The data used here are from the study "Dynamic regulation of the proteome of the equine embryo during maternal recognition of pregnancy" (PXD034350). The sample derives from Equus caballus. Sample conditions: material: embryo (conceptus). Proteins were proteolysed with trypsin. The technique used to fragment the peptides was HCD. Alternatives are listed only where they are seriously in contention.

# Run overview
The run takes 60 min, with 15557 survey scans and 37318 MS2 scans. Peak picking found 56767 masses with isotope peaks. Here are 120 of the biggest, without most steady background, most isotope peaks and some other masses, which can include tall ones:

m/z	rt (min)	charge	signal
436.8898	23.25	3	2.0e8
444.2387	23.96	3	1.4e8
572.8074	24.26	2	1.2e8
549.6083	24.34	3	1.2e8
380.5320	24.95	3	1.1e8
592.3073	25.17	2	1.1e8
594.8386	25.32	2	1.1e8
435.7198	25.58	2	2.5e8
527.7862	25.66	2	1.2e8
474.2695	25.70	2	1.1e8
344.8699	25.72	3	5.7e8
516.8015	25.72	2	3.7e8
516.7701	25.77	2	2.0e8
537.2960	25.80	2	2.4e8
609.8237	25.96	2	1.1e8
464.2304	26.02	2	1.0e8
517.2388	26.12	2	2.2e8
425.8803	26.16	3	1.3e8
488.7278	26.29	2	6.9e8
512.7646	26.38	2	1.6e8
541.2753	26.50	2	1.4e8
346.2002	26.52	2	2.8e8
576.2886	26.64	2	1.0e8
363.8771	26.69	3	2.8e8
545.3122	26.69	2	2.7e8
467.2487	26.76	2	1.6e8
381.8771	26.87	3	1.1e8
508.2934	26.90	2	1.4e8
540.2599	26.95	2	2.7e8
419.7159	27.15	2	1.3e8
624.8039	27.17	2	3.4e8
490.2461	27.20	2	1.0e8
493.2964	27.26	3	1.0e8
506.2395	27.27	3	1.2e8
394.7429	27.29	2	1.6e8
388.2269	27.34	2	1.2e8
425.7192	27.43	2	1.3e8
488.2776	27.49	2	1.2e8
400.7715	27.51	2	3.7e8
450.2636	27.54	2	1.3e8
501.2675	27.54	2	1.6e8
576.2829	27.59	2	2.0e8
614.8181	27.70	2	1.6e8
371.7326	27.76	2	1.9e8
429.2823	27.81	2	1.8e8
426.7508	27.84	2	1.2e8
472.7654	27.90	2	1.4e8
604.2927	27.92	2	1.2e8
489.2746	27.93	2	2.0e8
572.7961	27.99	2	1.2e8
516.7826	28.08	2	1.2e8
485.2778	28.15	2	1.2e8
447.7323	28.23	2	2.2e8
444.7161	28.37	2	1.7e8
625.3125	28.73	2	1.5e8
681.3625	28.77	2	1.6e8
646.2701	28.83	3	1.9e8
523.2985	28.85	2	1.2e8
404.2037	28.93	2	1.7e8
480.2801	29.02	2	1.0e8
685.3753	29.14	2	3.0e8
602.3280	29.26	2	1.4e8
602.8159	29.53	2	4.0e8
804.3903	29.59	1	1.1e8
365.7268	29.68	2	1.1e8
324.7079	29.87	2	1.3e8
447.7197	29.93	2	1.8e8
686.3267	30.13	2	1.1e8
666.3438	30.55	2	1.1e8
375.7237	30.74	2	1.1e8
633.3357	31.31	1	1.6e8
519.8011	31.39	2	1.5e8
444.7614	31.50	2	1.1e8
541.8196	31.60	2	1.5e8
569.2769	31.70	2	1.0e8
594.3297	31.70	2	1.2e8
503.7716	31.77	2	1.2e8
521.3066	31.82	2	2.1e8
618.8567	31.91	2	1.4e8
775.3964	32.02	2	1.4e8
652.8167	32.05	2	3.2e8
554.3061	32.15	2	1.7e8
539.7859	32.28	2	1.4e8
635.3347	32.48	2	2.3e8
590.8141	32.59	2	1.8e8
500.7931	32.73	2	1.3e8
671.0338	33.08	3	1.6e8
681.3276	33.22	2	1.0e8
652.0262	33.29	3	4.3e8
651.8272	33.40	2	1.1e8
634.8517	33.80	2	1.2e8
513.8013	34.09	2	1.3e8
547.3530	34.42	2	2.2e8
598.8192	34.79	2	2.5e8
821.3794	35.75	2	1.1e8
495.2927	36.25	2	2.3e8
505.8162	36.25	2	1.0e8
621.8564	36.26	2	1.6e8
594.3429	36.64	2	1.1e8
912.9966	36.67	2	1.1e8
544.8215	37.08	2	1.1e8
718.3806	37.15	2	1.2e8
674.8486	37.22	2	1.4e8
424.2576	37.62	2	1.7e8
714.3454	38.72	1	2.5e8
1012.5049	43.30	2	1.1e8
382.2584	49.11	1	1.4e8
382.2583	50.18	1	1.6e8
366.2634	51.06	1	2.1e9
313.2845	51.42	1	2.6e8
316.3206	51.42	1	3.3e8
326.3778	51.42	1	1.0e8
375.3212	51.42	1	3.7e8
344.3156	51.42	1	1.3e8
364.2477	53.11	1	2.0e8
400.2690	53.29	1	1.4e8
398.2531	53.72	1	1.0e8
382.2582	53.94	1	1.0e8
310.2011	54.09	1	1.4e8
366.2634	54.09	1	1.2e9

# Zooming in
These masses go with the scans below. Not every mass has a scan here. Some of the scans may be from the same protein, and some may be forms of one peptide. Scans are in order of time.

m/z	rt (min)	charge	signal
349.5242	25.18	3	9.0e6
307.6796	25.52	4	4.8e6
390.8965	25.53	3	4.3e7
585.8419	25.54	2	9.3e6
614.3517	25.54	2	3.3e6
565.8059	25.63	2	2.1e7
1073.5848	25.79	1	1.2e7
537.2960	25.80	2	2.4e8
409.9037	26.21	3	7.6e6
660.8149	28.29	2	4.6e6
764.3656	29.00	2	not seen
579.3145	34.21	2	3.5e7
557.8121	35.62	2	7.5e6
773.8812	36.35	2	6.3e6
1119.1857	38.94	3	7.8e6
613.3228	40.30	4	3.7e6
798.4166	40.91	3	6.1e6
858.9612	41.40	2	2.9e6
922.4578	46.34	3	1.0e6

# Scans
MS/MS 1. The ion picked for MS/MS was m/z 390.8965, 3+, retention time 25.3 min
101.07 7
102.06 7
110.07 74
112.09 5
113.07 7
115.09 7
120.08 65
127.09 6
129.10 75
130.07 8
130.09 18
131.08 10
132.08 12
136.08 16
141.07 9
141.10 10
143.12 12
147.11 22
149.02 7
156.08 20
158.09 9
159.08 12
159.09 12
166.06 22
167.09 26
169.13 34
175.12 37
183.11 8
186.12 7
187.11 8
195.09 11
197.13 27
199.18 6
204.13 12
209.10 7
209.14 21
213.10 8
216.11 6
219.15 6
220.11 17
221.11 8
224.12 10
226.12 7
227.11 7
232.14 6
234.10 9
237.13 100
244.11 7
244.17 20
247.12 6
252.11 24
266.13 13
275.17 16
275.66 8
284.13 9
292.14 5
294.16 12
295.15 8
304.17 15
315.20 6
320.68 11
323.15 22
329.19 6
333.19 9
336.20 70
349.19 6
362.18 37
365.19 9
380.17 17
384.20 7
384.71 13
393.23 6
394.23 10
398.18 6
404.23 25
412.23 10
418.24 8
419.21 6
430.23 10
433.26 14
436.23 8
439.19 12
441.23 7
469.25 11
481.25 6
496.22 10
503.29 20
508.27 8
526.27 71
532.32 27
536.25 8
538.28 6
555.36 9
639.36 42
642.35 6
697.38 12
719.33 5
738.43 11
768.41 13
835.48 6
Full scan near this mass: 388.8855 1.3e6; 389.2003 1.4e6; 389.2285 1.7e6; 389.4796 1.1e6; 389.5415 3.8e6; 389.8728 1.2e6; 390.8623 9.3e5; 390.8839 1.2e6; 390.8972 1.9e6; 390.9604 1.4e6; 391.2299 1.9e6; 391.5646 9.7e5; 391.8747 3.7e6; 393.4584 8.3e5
ID: VHVPVIGGHAGK (99%)
Source protein: Malate dehydrogenase (MDH2, F6TYW4)
What each peak is: 147.11 = y1+ +K; 204.13 = y2+ +G; 275.17 = y3+ +A; 412.23 = y4+ +H; 469.25 = y5+ +G; 526.27 = y6+ +G; 639.36 = y7+ +I; 738.43 = y8+ +V; 835.48 = y9+ +P; 418.24 = y9++; 237.13 = b2+ +VH; 336.20 = b3+ +V; 433.26 = b4+ +P; 532.32 = b5+ +V; 129.10 = y1-H2O+; 130.09 = y1-NH3+; 186.12 = y2-H2O+; 187.11 = y2-NH3+; 209.14 = a2+; 252.11 = GGH internal; 266.13 = GHA internal; 323.15 = GGHA internal; 365.19 = IGGH internal; 110.07 = H immonium

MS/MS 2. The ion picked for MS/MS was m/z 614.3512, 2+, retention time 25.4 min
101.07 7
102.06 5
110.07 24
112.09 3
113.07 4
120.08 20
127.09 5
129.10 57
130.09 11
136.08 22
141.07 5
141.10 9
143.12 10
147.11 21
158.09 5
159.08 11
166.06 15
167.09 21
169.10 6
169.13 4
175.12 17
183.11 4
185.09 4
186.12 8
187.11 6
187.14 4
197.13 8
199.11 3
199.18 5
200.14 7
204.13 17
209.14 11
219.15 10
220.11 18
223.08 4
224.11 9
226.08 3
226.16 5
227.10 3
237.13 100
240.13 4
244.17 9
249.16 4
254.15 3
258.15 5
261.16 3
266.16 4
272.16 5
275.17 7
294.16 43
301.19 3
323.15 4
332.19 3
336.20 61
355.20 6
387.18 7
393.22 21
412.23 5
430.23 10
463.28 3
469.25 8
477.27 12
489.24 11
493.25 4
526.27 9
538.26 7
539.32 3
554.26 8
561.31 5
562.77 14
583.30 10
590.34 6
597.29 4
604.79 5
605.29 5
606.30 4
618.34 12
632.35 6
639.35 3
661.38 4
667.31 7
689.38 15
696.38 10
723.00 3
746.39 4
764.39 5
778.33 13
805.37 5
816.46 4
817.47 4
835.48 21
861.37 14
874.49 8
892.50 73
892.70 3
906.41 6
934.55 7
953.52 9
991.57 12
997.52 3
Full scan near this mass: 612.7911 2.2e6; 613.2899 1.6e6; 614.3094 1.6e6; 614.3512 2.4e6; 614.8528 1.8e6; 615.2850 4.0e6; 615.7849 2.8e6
Relative to scan 1, the neutral mass is about 57.02 Da heavier. Shared peaks include that scan's b2+, b3+, y1+, y2+ and y3+. Shifted by that mass: scan 1's y4+ to 469.25, y5+ to 526.27, y6+ to 583.30, y7+ to 696.38, y9+ to 892.50.
ID: VHVPVIGGH[Carbamidomethyl]AGK (55%)
Source protein: Malate dehydrogenase (MDH2, F6TYW4), if the peptide is right
What each peak is: 147.11 = y1+ +K; 204.13 = y2+ +G; 275.17 = y3+ +A; 469.25 = y4+ +H[Carbamidomethyl]; 526.27 = y5+ +G; 583.30 = y6+ +G; 696.38 = y7+ +I; 892.50 = y9+ +PV; 991.57 = y10+ +V; 237.13 = b2+ +VH; 336.20 = b3+ +V; 953.52 = b9+; 477.27 = b9++; 129.10 = y1-H2O+; 130.09 = y1-NH3+; 186.12 = y2-H2O+; 187.11 = y2-NH3+; 258.15 = y3-NH3+; 209.14 = a2+; 323.15 = GH[Carbamidomethyl]A internal; 618.34 = PVIGGH[Carbamidomethyl] internal; 110.07 = H immonium

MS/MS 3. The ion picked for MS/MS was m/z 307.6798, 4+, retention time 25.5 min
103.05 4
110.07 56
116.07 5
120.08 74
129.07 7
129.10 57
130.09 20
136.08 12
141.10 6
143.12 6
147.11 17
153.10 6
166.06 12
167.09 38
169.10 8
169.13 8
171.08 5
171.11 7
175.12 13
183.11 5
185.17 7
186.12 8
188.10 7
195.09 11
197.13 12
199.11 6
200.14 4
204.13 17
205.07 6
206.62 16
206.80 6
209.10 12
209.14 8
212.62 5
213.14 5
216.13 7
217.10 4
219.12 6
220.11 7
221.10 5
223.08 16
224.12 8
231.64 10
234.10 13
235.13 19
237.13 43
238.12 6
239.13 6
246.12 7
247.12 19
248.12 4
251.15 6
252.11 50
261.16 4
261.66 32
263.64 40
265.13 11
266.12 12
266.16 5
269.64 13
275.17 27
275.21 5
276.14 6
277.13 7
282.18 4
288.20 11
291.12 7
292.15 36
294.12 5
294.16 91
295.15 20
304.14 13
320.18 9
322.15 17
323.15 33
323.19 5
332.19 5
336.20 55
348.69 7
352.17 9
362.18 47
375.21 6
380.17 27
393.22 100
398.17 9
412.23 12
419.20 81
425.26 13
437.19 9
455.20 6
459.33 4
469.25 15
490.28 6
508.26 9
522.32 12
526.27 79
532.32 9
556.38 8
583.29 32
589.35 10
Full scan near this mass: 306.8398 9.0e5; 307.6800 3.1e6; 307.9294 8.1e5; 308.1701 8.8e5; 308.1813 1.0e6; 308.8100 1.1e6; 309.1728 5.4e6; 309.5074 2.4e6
ID: VH[Carbamidomethyl]VPVIGGHAGK (35%) or VHVPVIGGH[Carbamidomethyl]AGK (20%) or [Carbamidomethyl]-VHVPVIGGHAGK (15%)
Source protein: Malate dehydrogenase (MDH2, F6TYW4), if the peptide is right
What each peak is, taking the likeliest candidate: 147.11 = y1+ +K; 204.13 = y2+ +G; 275.17 = y3+ +A; 412.23 = y4+ +H; 206.62 = y4++; 469.25 = y5+ +G; 235.13 = y5++; 526.27 = y6+ +G; 263.64 = y6++; 320.18 = y7++ +I; 294.16 = b2+ +VH[Carbamidomethyl]; 393.22 = b3+ +V; 490.28 = b4+ +P; 589.35 = b5+ +V; 129.10 = y1-H2O+; 130.09 = y1-NH3+; 186.12 = y2-H2O+; 276.14 = b2-H2O+; 375.21 = b3-H2O+; 266.16 = a2+; 252.11 = GGH internal; 266.12 = GHA internal; 323.15 = GGHA internal; 110.07 = H immonium

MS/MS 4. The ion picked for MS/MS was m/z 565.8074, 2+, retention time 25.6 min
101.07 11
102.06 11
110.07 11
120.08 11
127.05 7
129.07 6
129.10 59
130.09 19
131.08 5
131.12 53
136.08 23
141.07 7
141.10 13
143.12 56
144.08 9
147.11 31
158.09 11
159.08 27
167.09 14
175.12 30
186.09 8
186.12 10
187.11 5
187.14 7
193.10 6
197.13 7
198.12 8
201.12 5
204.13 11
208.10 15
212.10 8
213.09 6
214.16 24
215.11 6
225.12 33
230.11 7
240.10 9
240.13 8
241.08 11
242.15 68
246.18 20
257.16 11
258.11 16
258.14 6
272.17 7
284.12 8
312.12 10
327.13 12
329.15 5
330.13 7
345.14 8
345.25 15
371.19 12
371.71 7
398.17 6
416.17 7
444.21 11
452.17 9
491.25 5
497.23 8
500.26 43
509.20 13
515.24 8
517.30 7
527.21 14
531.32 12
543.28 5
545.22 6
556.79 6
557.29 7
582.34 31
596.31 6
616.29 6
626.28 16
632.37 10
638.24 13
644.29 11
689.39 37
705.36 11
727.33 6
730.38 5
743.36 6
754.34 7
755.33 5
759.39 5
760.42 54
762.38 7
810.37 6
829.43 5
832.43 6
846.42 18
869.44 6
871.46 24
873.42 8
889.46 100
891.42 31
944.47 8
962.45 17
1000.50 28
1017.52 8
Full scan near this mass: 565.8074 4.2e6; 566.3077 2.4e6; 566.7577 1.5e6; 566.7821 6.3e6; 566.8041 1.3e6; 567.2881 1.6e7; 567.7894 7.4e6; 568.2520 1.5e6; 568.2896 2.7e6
ID: IQEAGTE[Carbamidomethyl]VVK (90%)
Source protein: Malate dehydrogenase (MDH2, F6TYW4)
What each peak is: 147.11 = y1+ +K; 246.18 = y2+ +V; 345.25 = y3+ +V; 531.32 = y4+ +E[Carbamidomethyl]; 632.37 = y5+ +T; 689.39 = y6+ +G; 760.42 = y7+ +A; 889.46 = y8+ +E; 1017.52 = y9+ +Q; 242.15 = b2+ +IQ; 371.19 = b3+ +E; 129.10 = y1-H2O+; 130.09 = y1-NH3+; 371.71 = y7-H2O++; 871.46 = y8-H2O+; 1000.50 = y9-NH3+; 500.26 = y9-H2O++; 225.12 = b2-NH3+; 214.16 = a2+; 212.10 = AGT-H2O internal; 230.11 = AGT internal; 240.10 = EAG-H2O internal; 258.11 = EAG internal; 327.13 = GTE[Carbamidomethyl]-H2O internal; 329.15 = QEA internal; 345.14 = GTE[Carbamidomethyl] internal; 444.21 = GTE[Carbamidomethyl]V internal; 101.07 = Q immonium; 102.06 = E immonium

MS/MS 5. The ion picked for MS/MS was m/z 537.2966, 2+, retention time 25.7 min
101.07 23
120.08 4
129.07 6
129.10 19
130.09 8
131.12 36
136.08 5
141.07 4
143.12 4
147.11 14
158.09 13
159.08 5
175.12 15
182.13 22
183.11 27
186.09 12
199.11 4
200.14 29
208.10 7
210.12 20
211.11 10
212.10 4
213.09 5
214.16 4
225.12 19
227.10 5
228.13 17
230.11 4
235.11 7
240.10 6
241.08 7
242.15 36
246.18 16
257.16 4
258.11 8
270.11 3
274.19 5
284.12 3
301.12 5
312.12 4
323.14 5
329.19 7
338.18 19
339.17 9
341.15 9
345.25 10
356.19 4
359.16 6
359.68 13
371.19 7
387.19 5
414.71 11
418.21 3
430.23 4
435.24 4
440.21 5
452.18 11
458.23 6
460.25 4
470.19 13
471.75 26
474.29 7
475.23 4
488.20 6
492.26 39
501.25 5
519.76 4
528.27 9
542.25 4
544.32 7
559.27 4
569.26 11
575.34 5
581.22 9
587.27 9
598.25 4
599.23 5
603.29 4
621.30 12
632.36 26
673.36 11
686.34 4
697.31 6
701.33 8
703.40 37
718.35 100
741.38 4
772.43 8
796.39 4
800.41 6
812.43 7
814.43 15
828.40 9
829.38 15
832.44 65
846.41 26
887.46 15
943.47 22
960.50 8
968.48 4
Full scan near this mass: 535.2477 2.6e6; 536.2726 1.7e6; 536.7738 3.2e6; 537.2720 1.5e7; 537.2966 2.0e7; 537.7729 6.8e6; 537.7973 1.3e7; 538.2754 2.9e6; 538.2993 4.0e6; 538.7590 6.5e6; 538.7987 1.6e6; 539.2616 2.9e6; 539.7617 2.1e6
Compared with scan 4, the neutral mass is about 57.02 Da lighter. Recurring here: scan 4's b2+, b3+, y1+, y2+ and y3+. Moved by the same mass: that scan's y4+ to 474.29, y5+ to 575.34, y6+ to 632.36, y7+ to 703.40, y8+ to 832.44.
ID: IQEAGTEVVK (99%)
Source protein: Malate dehydrogenase (MDH2, F6TYW4)
What each peak is: 147.11 = y1+ +K; 246.18 = y2+ +V; 345.25 = y3+ +V; 474.29 = y4+ +E; 575.34 = y5+ +T; 632.36 = y6+ +G; 703.40 = y7+ +A; 832.44 = y8+ +E; 960.50 = y9+ +Q; 242.15 = b2+ +IQ; 371.19 = b3+ +E; 828.40 = b8+; 129.10 = y1-H2O+; 130.09 = y1-NH3+; 814.43 = y8-H2O+; 943.47 = y9-NH3+; 471.75 = y9-H2O++; 225.12 = b2-NH3+; 214.16 = a2+; 800.41 = a8+; 212.10 = AGT-H2O internal; 230.11 = AGT internal; 240.10 = EAG-H2O internal; 258.11 = EAG internal; 359.16 = EAGT internal; 387.19 = GTEV internal; 101.07 = Q immonium
Further peaks fit a co-eluting peptide: NADVELQQR, charge 2, m/z 536.77; its peaks: 175.12 = y1+; 186.09 = b2+; 301.12 = b3+; 544.32 = y4+; 673.36 = y5+; 772.43 = y6+; 887.46 = y7+

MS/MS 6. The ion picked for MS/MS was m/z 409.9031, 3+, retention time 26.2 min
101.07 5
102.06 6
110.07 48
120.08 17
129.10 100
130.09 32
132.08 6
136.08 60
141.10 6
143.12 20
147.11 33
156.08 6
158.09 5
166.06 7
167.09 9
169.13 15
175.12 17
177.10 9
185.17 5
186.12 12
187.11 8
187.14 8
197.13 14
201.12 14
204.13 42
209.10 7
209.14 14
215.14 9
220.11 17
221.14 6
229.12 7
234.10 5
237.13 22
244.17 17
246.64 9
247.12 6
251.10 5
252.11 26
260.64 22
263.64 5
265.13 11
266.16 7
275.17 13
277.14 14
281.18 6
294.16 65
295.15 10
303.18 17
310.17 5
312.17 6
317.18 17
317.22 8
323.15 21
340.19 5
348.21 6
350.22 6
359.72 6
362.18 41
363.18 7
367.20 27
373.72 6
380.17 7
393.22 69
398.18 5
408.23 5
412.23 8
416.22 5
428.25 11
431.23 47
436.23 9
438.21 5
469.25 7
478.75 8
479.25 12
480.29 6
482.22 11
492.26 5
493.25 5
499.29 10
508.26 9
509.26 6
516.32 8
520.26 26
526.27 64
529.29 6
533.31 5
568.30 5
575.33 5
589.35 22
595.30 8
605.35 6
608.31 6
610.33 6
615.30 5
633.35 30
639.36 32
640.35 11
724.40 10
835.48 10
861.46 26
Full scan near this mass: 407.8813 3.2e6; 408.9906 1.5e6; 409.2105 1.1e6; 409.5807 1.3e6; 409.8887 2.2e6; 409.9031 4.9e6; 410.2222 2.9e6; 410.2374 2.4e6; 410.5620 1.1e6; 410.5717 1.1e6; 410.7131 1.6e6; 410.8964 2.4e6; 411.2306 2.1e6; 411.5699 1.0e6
ID: [Carbamidomethyl]-VHVPVIGGHAGK (40%) or VH[Carbamidomethyl]VPVIGGHAGK (30%)
Source protein: Malate dehydrogenase (MDH2, F6TYW4), if the peptide is right
What each peak is, taking the likeliest candidate: 147.11 = y1+ +K; 204.13 = y2+ +G; 275.17 = y3+ +A; 412.23 = y4+ +H; 469.25 = y5+ +G; 526.27 = y6+ +G; 263.64 = y6++; 639.36 = y7+ +I; 835.48 = y9+ +PV; 294.16 = b2+ +[Carbamidomethyl]-VH; 393.22 = b3+ +V; 589.35 = b5+ +PV; 130.09 = y1-NH3+; 186.12 = y2-H2O+; 187.11 = y2-NH3+; 129.10 = a1+; 266.16 = a2+; 252.11 = GGH internal; 323.15 = GGHA internal; 110.07 = H immonium

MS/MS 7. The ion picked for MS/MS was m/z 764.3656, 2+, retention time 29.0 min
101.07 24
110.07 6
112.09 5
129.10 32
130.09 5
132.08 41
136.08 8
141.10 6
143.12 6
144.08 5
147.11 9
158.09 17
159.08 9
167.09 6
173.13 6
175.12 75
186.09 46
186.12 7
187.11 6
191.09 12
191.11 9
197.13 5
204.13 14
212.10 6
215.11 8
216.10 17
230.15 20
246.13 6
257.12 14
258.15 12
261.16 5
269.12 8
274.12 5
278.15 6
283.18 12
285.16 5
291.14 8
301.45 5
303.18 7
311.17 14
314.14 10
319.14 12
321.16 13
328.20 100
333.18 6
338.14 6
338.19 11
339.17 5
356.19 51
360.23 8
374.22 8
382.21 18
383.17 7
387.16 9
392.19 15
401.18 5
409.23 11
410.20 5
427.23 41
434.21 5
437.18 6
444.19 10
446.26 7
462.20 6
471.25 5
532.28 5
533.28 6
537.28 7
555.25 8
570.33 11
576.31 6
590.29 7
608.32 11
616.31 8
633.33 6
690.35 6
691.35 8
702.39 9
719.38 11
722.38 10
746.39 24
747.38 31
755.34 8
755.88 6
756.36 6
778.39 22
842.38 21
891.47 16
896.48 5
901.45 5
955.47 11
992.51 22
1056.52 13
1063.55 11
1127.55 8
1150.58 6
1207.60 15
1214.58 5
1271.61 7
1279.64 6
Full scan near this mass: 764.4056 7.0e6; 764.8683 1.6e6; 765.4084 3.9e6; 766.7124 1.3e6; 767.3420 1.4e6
ID: [Carbamidomethyl]-AGAGSATLSM[Oxidation]AYAGAR (75%)
Source protein: Malate dehydrogenase (MDH2, F6TYW4), if the peptide is right
What each peak is: 175.12 = y1+ +R; 303.18 = y3+ +GA; 374.22 = y4+ +A; 537.28 = y5+ +Y; 608.32 = y6+ +A; 755.34 = y7+ +M[Oxidation]; 842.38 = y8+ +S; 955.47 = y9+ +L; 1056.52 = y10+ +T; 1127.55 = y11+ +A; 1214.58 = y12+ +S; 1271.61 = y13+ +G; 186.09 = b2+ +[Carbamidomethyl]-AG; 257.12 = b3+ +A; 314.14 = b4+ +G; 401.18 = b5+ +S; 691.35 = y7-CH4SO+; 778.39 = y8-CH4SO+; 891.47 = y9-CH4SO+; 992.51 = y10-CH4SO+; 1063.55 = y11-CH4SO+; 1150.58 = y12-CH4SO+; 1207.60 = y13-CH4SO+; 383.17 = b5-H2O+; 555.25 = b7-H2O+; 101.07 = a1+; 158.09 = a2+; 216.10 = AGS internal; 112.09 = R-NH3 immonium; 136.08 = Y immonium

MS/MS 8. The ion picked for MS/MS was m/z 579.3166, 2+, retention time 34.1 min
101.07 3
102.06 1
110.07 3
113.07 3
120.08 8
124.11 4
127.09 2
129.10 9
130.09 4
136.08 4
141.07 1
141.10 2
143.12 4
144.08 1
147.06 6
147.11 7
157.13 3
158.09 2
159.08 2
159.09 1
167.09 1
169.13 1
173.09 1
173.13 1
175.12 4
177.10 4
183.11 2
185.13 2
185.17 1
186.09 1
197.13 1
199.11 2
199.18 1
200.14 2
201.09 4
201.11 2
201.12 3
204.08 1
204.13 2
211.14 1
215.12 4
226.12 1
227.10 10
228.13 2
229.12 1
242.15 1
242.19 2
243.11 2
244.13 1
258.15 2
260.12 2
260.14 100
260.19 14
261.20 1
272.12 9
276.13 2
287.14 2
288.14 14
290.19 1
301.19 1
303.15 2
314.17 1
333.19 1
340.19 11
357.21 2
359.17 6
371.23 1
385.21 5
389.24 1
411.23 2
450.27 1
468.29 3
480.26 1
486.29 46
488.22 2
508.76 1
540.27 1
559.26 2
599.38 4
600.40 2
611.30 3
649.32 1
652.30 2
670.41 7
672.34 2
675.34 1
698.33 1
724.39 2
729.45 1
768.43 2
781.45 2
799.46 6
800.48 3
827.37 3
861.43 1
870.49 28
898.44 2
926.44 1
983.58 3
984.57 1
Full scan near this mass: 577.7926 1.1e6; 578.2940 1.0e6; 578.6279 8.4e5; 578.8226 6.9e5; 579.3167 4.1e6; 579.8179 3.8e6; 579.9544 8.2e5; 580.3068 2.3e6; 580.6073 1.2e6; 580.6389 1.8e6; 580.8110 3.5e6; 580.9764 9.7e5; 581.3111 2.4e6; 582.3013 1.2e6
ID: [Carbamyl]-MIAEALPELK (90%)
Source protein: Malate dehydrogenase (MDH2, F6TYW4)
What each peak is: 147.11 = y1+ +K; 389.24 = y3+ +EL; 486.29 = y4+ +P; 599.38 = y5+ +L; 670.41 = y6+ +A; 799.46 = y7+ +E; 870.49 = y8+ +A; 983.58 = y9+ +I; 288.14 = b2+ +[Carbamyl]-MI; 359.17 = b3+ +A; 488.22 = b4+ +E; 559.26 = b5+ +A; 672.34 = b6+ +L; 898.44 = b8+ +PE; 129.10 = y1-H2O+; 130.09 = y1-NH3+; 242.19 = y2-H2O+; 371.23 = y3-H2O+; 468.29 = y4-H2O+; 781.45 = y7-H2O+; 147.06 = a1+; 260.14 = a2+; 157.13 = IA-CO internal; 173.09 = AE-CO internal; 185.13 = IA internal; 199.11 = PE-CO internal; 201.09 = AE internal; 211.14 = LP internal; 227.10 = PE internal; 272.12 = AEA internal; 314.17 = IAE internal; 340.19 = LPE internal; 385.21 = IAEA internal; 411.23 = EALP internal; 102.06 = E immonium

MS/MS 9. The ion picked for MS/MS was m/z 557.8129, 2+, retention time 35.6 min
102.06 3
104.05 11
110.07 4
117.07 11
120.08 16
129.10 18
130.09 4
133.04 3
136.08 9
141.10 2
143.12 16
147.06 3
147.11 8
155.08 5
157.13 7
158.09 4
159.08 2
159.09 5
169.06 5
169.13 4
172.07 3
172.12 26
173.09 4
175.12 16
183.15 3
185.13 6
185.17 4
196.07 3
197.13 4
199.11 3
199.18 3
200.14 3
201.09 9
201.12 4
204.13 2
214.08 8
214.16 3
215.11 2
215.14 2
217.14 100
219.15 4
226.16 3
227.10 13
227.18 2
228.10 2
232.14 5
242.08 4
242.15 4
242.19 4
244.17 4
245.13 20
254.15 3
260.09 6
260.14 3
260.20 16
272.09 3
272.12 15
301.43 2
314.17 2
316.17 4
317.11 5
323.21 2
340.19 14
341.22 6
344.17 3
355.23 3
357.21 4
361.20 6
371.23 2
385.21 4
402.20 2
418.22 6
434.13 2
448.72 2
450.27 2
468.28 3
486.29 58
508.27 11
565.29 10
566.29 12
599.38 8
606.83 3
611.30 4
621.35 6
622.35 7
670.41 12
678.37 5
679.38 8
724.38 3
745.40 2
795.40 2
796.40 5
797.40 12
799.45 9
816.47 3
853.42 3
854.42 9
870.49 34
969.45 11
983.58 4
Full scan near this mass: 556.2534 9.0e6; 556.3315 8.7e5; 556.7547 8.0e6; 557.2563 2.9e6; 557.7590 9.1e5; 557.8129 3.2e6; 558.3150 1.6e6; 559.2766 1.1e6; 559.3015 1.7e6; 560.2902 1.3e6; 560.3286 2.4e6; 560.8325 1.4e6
Compared with scan 8, the neutral mass is about 43.01 Da lighter. Recurring here: that scan's y1+, y4+, y5+, y6+, y7+, y8+ and y9+. Shifted by that mass: scan 8's b2+ to 245.13, b3+ to 316.17.
ID: MIAEALPELK (99%)
Source protein: Malate dehydrogenase (MDH2, F6TYW4)
What each peak is: 147.11 = y1+ +K; 260.20 = y2+ +L; 486.29 = y4+ +PE; 599.38 = y5+ +L; 670.41 = y6+ +A; 799.45 = y7+ +E; 870.49 = y8+ +A; 983.58 = y9+ +I; 245.13 = b2+ +MI; 316.17 = b3+ +A; 129.10 = y1-H2O+; 130.09 = y1-NH3+; 242.19 = y2-H2O+; 371.23 = y3-H2O+; 468.28 = y4-H2O+; 217.14 = a2+; 272.12 = AEA internal; 314.17 = IAE internal; 340.19 = LPE internal; 102.06 = E immonium; 104.05 = M immonium

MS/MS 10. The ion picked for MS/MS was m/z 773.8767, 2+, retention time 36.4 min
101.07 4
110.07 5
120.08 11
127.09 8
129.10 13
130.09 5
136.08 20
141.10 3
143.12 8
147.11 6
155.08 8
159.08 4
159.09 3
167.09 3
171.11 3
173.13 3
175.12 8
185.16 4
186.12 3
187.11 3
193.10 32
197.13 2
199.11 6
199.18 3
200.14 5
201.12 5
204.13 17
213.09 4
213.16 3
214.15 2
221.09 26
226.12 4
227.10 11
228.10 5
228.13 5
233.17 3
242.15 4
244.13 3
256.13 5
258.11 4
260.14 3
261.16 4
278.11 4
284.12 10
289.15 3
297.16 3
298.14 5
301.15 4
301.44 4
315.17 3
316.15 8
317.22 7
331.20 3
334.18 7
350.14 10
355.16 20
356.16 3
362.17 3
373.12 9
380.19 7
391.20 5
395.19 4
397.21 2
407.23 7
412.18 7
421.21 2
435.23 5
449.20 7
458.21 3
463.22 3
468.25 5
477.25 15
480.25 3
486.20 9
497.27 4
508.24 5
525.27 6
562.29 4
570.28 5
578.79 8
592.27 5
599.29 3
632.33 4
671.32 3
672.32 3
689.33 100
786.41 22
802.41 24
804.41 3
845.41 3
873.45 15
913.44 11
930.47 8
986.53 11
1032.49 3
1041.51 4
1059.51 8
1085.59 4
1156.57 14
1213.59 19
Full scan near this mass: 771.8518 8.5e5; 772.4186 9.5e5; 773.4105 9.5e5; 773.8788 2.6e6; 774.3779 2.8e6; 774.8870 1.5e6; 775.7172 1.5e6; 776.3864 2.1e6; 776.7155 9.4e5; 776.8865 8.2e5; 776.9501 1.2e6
ID: none found

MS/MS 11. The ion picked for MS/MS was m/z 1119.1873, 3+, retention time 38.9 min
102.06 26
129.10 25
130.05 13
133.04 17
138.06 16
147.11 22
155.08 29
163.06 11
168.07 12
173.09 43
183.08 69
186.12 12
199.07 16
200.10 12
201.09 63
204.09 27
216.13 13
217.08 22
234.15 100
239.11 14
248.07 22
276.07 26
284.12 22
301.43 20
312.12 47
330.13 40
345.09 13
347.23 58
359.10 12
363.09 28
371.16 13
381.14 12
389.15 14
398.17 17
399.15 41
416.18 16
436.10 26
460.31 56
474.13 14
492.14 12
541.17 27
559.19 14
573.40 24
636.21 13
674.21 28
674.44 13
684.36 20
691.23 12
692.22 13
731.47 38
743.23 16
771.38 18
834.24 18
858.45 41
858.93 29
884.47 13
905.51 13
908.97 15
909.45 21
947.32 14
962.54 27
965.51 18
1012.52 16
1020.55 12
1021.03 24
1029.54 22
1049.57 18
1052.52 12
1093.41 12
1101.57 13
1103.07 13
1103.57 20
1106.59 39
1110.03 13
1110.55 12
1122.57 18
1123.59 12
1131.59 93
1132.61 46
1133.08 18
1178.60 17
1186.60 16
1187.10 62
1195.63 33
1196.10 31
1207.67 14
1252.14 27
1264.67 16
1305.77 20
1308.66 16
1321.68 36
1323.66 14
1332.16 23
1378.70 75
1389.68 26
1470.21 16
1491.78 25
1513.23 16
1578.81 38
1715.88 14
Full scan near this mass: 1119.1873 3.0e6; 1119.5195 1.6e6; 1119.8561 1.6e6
ID: EAESC[Carbamidomethyl]DC[Carbamidomethyl]LQGFQLTHSLGGGTGS[Formyl]GM[Oxidation]GTLLISK (30%) or EAESC[Carbamidomethyl]DC[Carbamidomethyl]LQGFQLTHSLGGGT[Formyl]GSGM[Oxidation]GTLLISK (25%) or EAESC[Carbamidomethyl]DC[Carbamidomethyl]LQGFQLTHS[Formyl]LGGGTGSGM[Oxidation]GTLLISK (25%)
Source protein: Tubulin beta chain (TUBB4A, A0A3Q2H3R5)
What each peak is, taking the likeliest candidate: 147.11 = y1+ +K; 234.15 = y2+ +S; 347.23 = y3+ +I; 460.31 = y4+ +L; 573.40 = y5+ +L; 674.44 = y6+ +T; 731.47 = y7+ +G; 858.93 = y18++; 909.45 = y19++ +T; 1103.57 = y22++ +FQL; 1196.10 = y24++ +QG; 1470.21 = y28++; 201.09 = b2+ +EA; 330.13 = b3+ +E; 692.22 = b6+ +SC[Carbamidomethyl]D; 1093.41 = b9+ +C[Carbamidomethyl]LQ; 129.10 = y1-H2O+; 216.13 = y2-H2O+; 1021.03 = y21-H2O++; 1187.10 = y24-H2O++; 1323.66 = y26-H2O++; 183.08 = b2-H2O+; 312.12 = b3-H2O+; 399.15 = b4-H2O+; 559.19 = b5-H2O+; 674.21 = b6-H2O+; 834.24 = b7-H2O+; 947.32 = b8-H2O+; 102.06 = a1+; 173.09 = a2+; 389.15 = DC[Carbamidomethyl]L internal; 436.10 = C[Carbamidomethyl]DC[Carbamidomethyl] internal; 492.14 = ESC[Carbamidomethyl]D internal; 133.04 = C(cam) immonium

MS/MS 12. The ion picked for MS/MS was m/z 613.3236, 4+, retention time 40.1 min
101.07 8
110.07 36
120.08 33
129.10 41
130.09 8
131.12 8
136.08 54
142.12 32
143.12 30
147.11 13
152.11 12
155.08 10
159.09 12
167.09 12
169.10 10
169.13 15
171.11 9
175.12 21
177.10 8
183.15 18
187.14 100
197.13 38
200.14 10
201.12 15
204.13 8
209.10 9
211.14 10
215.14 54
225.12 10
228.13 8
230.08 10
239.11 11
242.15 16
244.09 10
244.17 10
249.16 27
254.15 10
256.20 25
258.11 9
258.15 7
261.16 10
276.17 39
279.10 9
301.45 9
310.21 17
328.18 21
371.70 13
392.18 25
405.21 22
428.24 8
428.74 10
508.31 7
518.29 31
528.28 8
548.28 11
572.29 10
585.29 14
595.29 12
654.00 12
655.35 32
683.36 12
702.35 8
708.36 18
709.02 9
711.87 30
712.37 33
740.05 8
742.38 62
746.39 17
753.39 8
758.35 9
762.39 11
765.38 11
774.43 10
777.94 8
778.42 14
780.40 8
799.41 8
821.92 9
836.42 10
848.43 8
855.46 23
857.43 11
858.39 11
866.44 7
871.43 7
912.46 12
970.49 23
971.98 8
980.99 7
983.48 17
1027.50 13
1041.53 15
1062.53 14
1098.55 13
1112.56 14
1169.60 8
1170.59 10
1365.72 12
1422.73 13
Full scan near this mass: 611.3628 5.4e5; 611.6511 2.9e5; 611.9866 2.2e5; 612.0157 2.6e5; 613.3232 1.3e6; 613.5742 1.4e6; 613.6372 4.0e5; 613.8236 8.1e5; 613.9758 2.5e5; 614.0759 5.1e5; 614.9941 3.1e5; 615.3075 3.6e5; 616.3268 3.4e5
ID: LTLYDIAHTPGVAAD[Carbamidomethyl]LSHIETR (25%) or LTLYDIAH[Carbamidomethyl]TPGVAADLSHIETR (20%)
Source protein: Malate dehydrogenase (MDH2, F6TYW4), if the peptide is right
What each peak is, taking the likeliest candidate: 175.12 = y1+ +R; 276.17 = y2+ +T; 405.21 = y3+ +E; 518.29 = y4+ +I; 655.35 = y5+ +H; 328.18 = y5++; 742.38 = y6+ +S; 371.70 = y6++; 855.46 = y7+ +L; 428.24 = y7++; 1098.55 = y9+ +AD[Carbamidomethyl]; 1169.60 = y10+ +A; 585.29 = y10++; 1422.73 = y13+ +PGV; 711.87 = y13++; 762.39 = y14++ +T; 866.44 = y16++ +AH; 654.00 = y18+++ +DI; 708.36 = y19+++ +Y; 215.14 = b2+ +LT; 712.37 = b14++; 753.39 = y14-H2O++; 821.92 = y15-H2O++; 857.43 = y16-H2O++; 971.98 = y18-NH3++; 197.13 = b2-H2O+; 310.21 = b3-H2O+; 187.14 = a2+; 143.12 = VA-CO internal; 155.08 = PG internal; 171.11 = VA internal; 201.12 = LS internal; 209.10 = AH internal; 228.13 = GVA internal; 239.11 = HT internal; 242.15 = VAA internal; 244.09 = AD[Carbamidomethyl] internal; 254.15 = PGV internal; 279.10 = YD internal; 392.18 = LYD internal; 110.07 = H immonium; 136.08 = Y immonium

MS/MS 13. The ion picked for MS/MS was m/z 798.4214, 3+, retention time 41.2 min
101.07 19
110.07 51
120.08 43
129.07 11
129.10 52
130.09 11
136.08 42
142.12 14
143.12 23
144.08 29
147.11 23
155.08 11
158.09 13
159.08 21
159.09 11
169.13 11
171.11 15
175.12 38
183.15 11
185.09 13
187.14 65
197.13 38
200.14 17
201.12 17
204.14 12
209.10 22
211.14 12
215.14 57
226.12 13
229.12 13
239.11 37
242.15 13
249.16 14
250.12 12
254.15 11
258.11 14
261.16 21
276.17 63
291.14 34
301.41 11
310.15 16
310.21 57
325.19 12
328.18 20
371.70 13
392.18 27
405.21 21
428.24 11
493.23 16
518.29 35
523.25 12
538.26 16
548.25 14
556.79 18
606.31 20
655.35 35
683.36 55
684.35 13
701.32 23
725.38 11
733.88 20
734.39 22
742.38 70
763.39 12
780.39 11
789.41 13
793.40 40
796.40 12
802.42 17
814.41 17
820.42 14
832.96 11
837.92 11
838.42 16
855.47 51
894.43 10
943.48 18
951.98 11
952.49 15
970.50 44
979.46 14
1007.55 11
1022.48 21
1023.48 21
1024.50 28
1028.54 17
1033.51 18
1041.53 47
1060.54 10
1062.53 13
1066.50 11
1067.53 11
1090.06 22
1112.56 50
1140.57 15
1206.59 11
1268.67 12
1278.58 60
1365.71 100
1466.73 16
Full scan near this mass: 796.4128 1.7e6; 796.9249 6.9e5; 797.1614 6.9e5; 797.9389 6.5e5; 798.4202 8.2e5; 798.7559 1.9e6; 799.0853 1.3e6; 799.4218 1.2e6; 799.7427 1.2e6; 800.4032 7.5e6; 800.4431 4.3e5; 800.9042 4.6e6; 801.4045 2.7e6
ID: LTLYDIAHTPGVAADLSHIETR (99%)
Source protein: Malate dehydrogenase (MDH2, F6TYW4)
What each peak is: 175.12 = y1+ +R; 276.17 = y2+ +T; 405.21 = y3+ +E; 518.29 = y4+ +I; 655.35 = y5+ +H; 328.18 = y5++; 742.38 = y6+ +S; 371.70 = y6++; 855.47 = y7+ +L; 428.24 = y7++; 970.50 = y8+ +D; 1041.53 = y9+ +A; 1112.56 = y10+ +A; 556.79 = y10++; 1268.67 = y12+ +GV; 1365.71 = y13+ +P; 683.36 = y13++; 733.88 = y14++ +T; 802.42 = y15++ +H; 837.92 = y16++ +A; 951.98 = y18++ +DI; 1033.51 = y19++ +Y; 1090.06 = y20++ +L; 215.14 = b2+ +LT; 606.31 = b5+ +LYD; 1028.54 = b9+; 158.09 = y1-NH3+; 952.49 = y8-H2O+; 1024.50 = y9-NH3+; 725.38 = y14-NH3++; 793.40 = y15-H2O++; 943.48 = y18-NH3++; 197.13 = b2-H2O+; 310.21 = b3-H2O+; 187.14 = a2+; 143.12 = VA-CO internal; 155.08 = PG internal; 171.11 = VA internal; 201.12 = LS internal; 209.10 = AH internal; 229.12 = DI internal; 239.11 = HT internal; 242.15 = VAA internal; 254.15 = PGV internal; 258.11 = AAD internal; 310.15 = AHT internal; 325.19 = PGVA internal; 392.18 = LYD internal; 493.23 = TLYD internal; 110.07 = H immonium; 136.08 = Y immonium; 734.39 = y14++ 13C; 838.42 = y16++ 13C

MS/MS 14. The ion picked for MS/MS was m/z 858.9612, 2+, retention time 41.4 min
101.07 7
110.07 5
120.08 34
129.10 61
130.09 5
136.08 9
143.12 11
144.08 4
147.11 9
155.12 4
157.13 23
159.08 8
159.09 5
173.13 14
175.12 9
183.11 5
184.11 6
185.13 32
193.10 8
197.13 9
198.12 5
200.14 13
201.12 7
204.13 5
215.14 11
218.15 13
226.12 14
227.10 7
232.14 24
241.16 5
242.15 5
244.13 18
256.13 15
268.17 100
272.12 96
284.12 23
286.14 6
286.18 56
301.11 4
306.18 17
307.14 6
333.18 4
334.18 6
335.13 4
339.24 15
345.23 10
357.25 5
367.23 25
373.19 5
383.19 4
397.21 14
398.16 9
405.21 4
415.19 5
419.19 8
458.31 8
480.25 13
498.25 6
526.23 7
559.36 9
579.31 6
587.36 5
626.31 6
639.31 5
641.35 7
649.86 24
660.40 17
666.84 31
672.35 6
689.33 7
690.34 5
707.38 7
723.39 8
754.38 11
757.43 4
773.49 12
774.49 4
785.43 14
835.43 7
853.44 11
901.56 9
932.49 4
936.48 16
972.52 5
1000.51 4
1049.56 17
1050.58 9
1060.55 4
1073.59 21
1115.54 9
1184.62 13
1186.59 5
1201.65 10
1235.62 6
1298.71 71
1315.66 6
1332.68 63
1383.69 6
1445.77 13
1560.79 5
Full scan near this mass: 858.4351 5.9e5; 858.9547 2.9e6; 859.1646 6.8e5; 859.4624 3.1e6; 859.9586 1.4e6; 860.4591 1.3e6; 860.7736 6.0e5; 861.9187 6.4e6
ID: ALTVPE[Carbamidomethyl]LTQQVFDAK (90%)
Source protein: a variant or close relative of Tubulin beta chain (TUBB4A, A0A3Q2H3R5)
What each peak is: 147.11 = y1+ +K; 218.15 = y2+ +A; 333.18 = y3+ +D; 480.25 = y4+ +F; 579.31 = y5+ +V; 707.38 = y6+ +Q; 835.43 = y7+ +Q; 936.48 = y8+ +T; 1049.56 = y9+ +L; 1235.62 = y10+ +E[Carbamidomethyl]; 1332.68 = y11+ +P; 666.84 = y11++; 185.13 = b2+ +AL; 286.18 = b3+ +T; 129.10 = y1-H2O+; 130.09 = y1-NH3+; 200.14 = y2-H2O+; 201.12 = y2-NH3+; 690.34 = y6-NH3+; 1315.66 = y11-NH3+; 268.17 = b3-H2O+; 367.23 = b4-H2O+; 157.13 = a2+; 383.19 = VPE[Carbamidomethyl] internal; 397.21 = PE[Carbamidomethyl]L internal; 498.25 = PE[Carbamidomethyl]LT internal; 754.38 = PE[Carbamidomethyl]LTQQ internal; 101.07 = Q immonium; 120.08 = F immonium

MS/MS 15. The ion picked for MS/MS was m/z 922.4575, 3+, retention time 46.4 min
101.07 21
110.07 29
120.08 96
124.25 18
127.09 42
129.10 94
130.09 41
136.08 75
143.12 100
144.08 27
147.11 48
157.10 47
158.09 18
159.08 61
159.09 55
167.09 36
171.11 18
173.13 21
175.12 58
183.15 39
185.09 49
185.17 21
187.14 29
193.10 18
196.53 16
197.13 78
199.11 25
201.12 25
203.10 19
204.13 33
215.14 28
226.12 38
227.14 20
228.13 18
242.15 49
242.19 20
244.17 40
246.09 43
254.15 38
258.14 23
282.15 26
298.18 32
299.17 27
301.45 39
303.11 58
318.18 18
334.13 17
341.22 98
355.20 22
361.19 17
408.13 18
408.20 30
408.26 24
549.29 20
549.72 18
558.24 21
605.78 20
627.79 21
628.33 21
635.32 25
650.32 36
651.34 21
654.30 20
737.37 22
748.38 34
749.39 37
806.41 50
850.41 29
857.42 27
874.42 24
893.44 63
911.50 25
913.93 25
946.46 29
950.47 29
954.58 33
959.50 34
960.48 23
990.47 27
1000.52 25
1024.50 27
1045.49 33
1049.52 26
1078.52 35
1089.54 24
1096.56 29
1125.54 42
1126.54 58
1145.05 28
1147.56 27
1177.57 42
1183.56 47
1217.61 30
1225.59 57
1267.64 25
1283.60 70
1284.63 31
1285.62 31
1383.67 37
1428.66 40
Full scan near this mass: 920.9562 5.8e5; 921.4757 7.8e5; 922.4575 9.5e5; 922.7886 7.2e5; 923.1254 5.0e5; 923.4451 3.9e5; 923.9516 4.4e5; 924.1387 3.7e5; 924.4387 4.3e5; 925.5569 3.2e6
ID: LTTPTYGDLNH[Carbamidomethyl]LVSATMSGVTTC[Carbamidomethyl]LR (40%) or LTTPTYGD[Carbamidomethyl]LNHLVSATMSGVTTC[Carbamidomethyl]LR (25%)
Source protein: Tubulin beta chain (TUBB4A, A0A3Q2H3R5), if the peptide is right
What each peak is, taking the likeliest candidate: 175.12 = y1+ +R; 549.29 = y4+ +TC[Carbamidomethyl]L; 650.32 = y5+ +T; 749.39 = y6+ +V; 806.41 = y7+ +G; 893.44 = y8+ +S; 1024.50 = y9+ +M; 1125.54 = y10+ +T; 1283.60 = y12+ +SA; 748.38 = y14++ +LV; 1126.54 = y20++; 1225.59 = y22++ +PT; 215.14 = b2+ +LT; 1383.67 = b12+; 158.09 = y1-NH3+; 950.47 = y17-NH3++; 197.13 = b2-H2O+; 298.18 = b3-H2O+; 1049.52 = b20-H2O++; 187.14 = a2+; 258.14 = VSA internal; 110.07 = H immonium; 136.08 = Y immonium

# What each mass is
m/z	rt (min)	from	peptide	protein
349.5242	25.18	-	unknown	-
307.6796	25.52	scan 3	VH[Carbamidomethyl]VPVIGGHAGK (only a guess)	MDH2, if the peptide is right
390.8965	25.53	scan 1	VHVPVIGGHAGK	MDH2
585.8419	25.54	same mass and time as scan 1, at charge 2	VHVPVIGGHAGK	MDH2
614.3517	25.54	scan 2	VHVPVIGGH[Carbamidomethyl]AGK (uncertain)	MDH2, if the peptide is right
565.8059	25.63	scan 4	IQEAGTE[Carbamidomethyl]VVK	MDH2
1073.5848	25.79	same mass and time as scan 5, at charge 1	IQEAGTEVVK	MDH2
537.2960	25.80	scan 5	IQEAGTEVVK	MDH2
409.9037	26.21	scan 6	[Carbamidomethyl]-VHVPVIGGHAGK (only a guess)	MDH2, if the peptide is right
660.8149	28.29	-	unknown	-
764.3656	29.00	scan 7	[Carbamidomethyl]-AGAGSATLSM[Oxidation]AYAGAR (uncertain)	MDH2, if the peptide is right
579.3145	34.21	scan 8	[Carbamyl]-MIAEALPELK	MDH2
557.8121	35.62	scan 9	MIAEALPELK	MDH2
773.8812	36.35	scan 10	unknown	-
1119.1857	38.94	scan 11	EAESC[Carbamidomethyl]DC[Carbamidomethyl]LQGFQLTHSLGGGTGS[Formyl]GM[Oxidation]GTLLISK (site uncertain)	TUBB4A
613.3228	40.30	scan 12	LTLYDIAHTPGVAAD[Carbamidomethyl]LSHIETR (only a guess)	MDH2, if the peptide is right
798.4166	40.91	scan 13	LTLYDIAHTPGVAADLSHIETR	MDH2
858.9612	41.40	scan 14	ALTVPE[Carbamidomethyl]LTQQVFDAK	a variant or close relative of TUBB4A
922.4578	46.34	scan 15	LTTPTYGDLNH[Carbamidomethyl]LVSATMSGVTTC[Carbamidomethyl]LR (only a guess)	TUBB4A, if the peptide is right

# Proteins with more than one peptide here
- Scans 1, 4, 5, 8, 9 and 13: 4 peptides of Malate dehydrogenase (MDH2, F6TYW4). These scans cover residues 53-74, 192-203, 230-239 and 315-324 of its 338 residues. Scans 2, 3, 6, 7 and 12 may belong here too.
- Scans 11 and 14: 2 peptides of Tubulin beta chain (TUBB4A, A0A3Q2H3R5) or of its close relatives. Scan 15 may belong here too.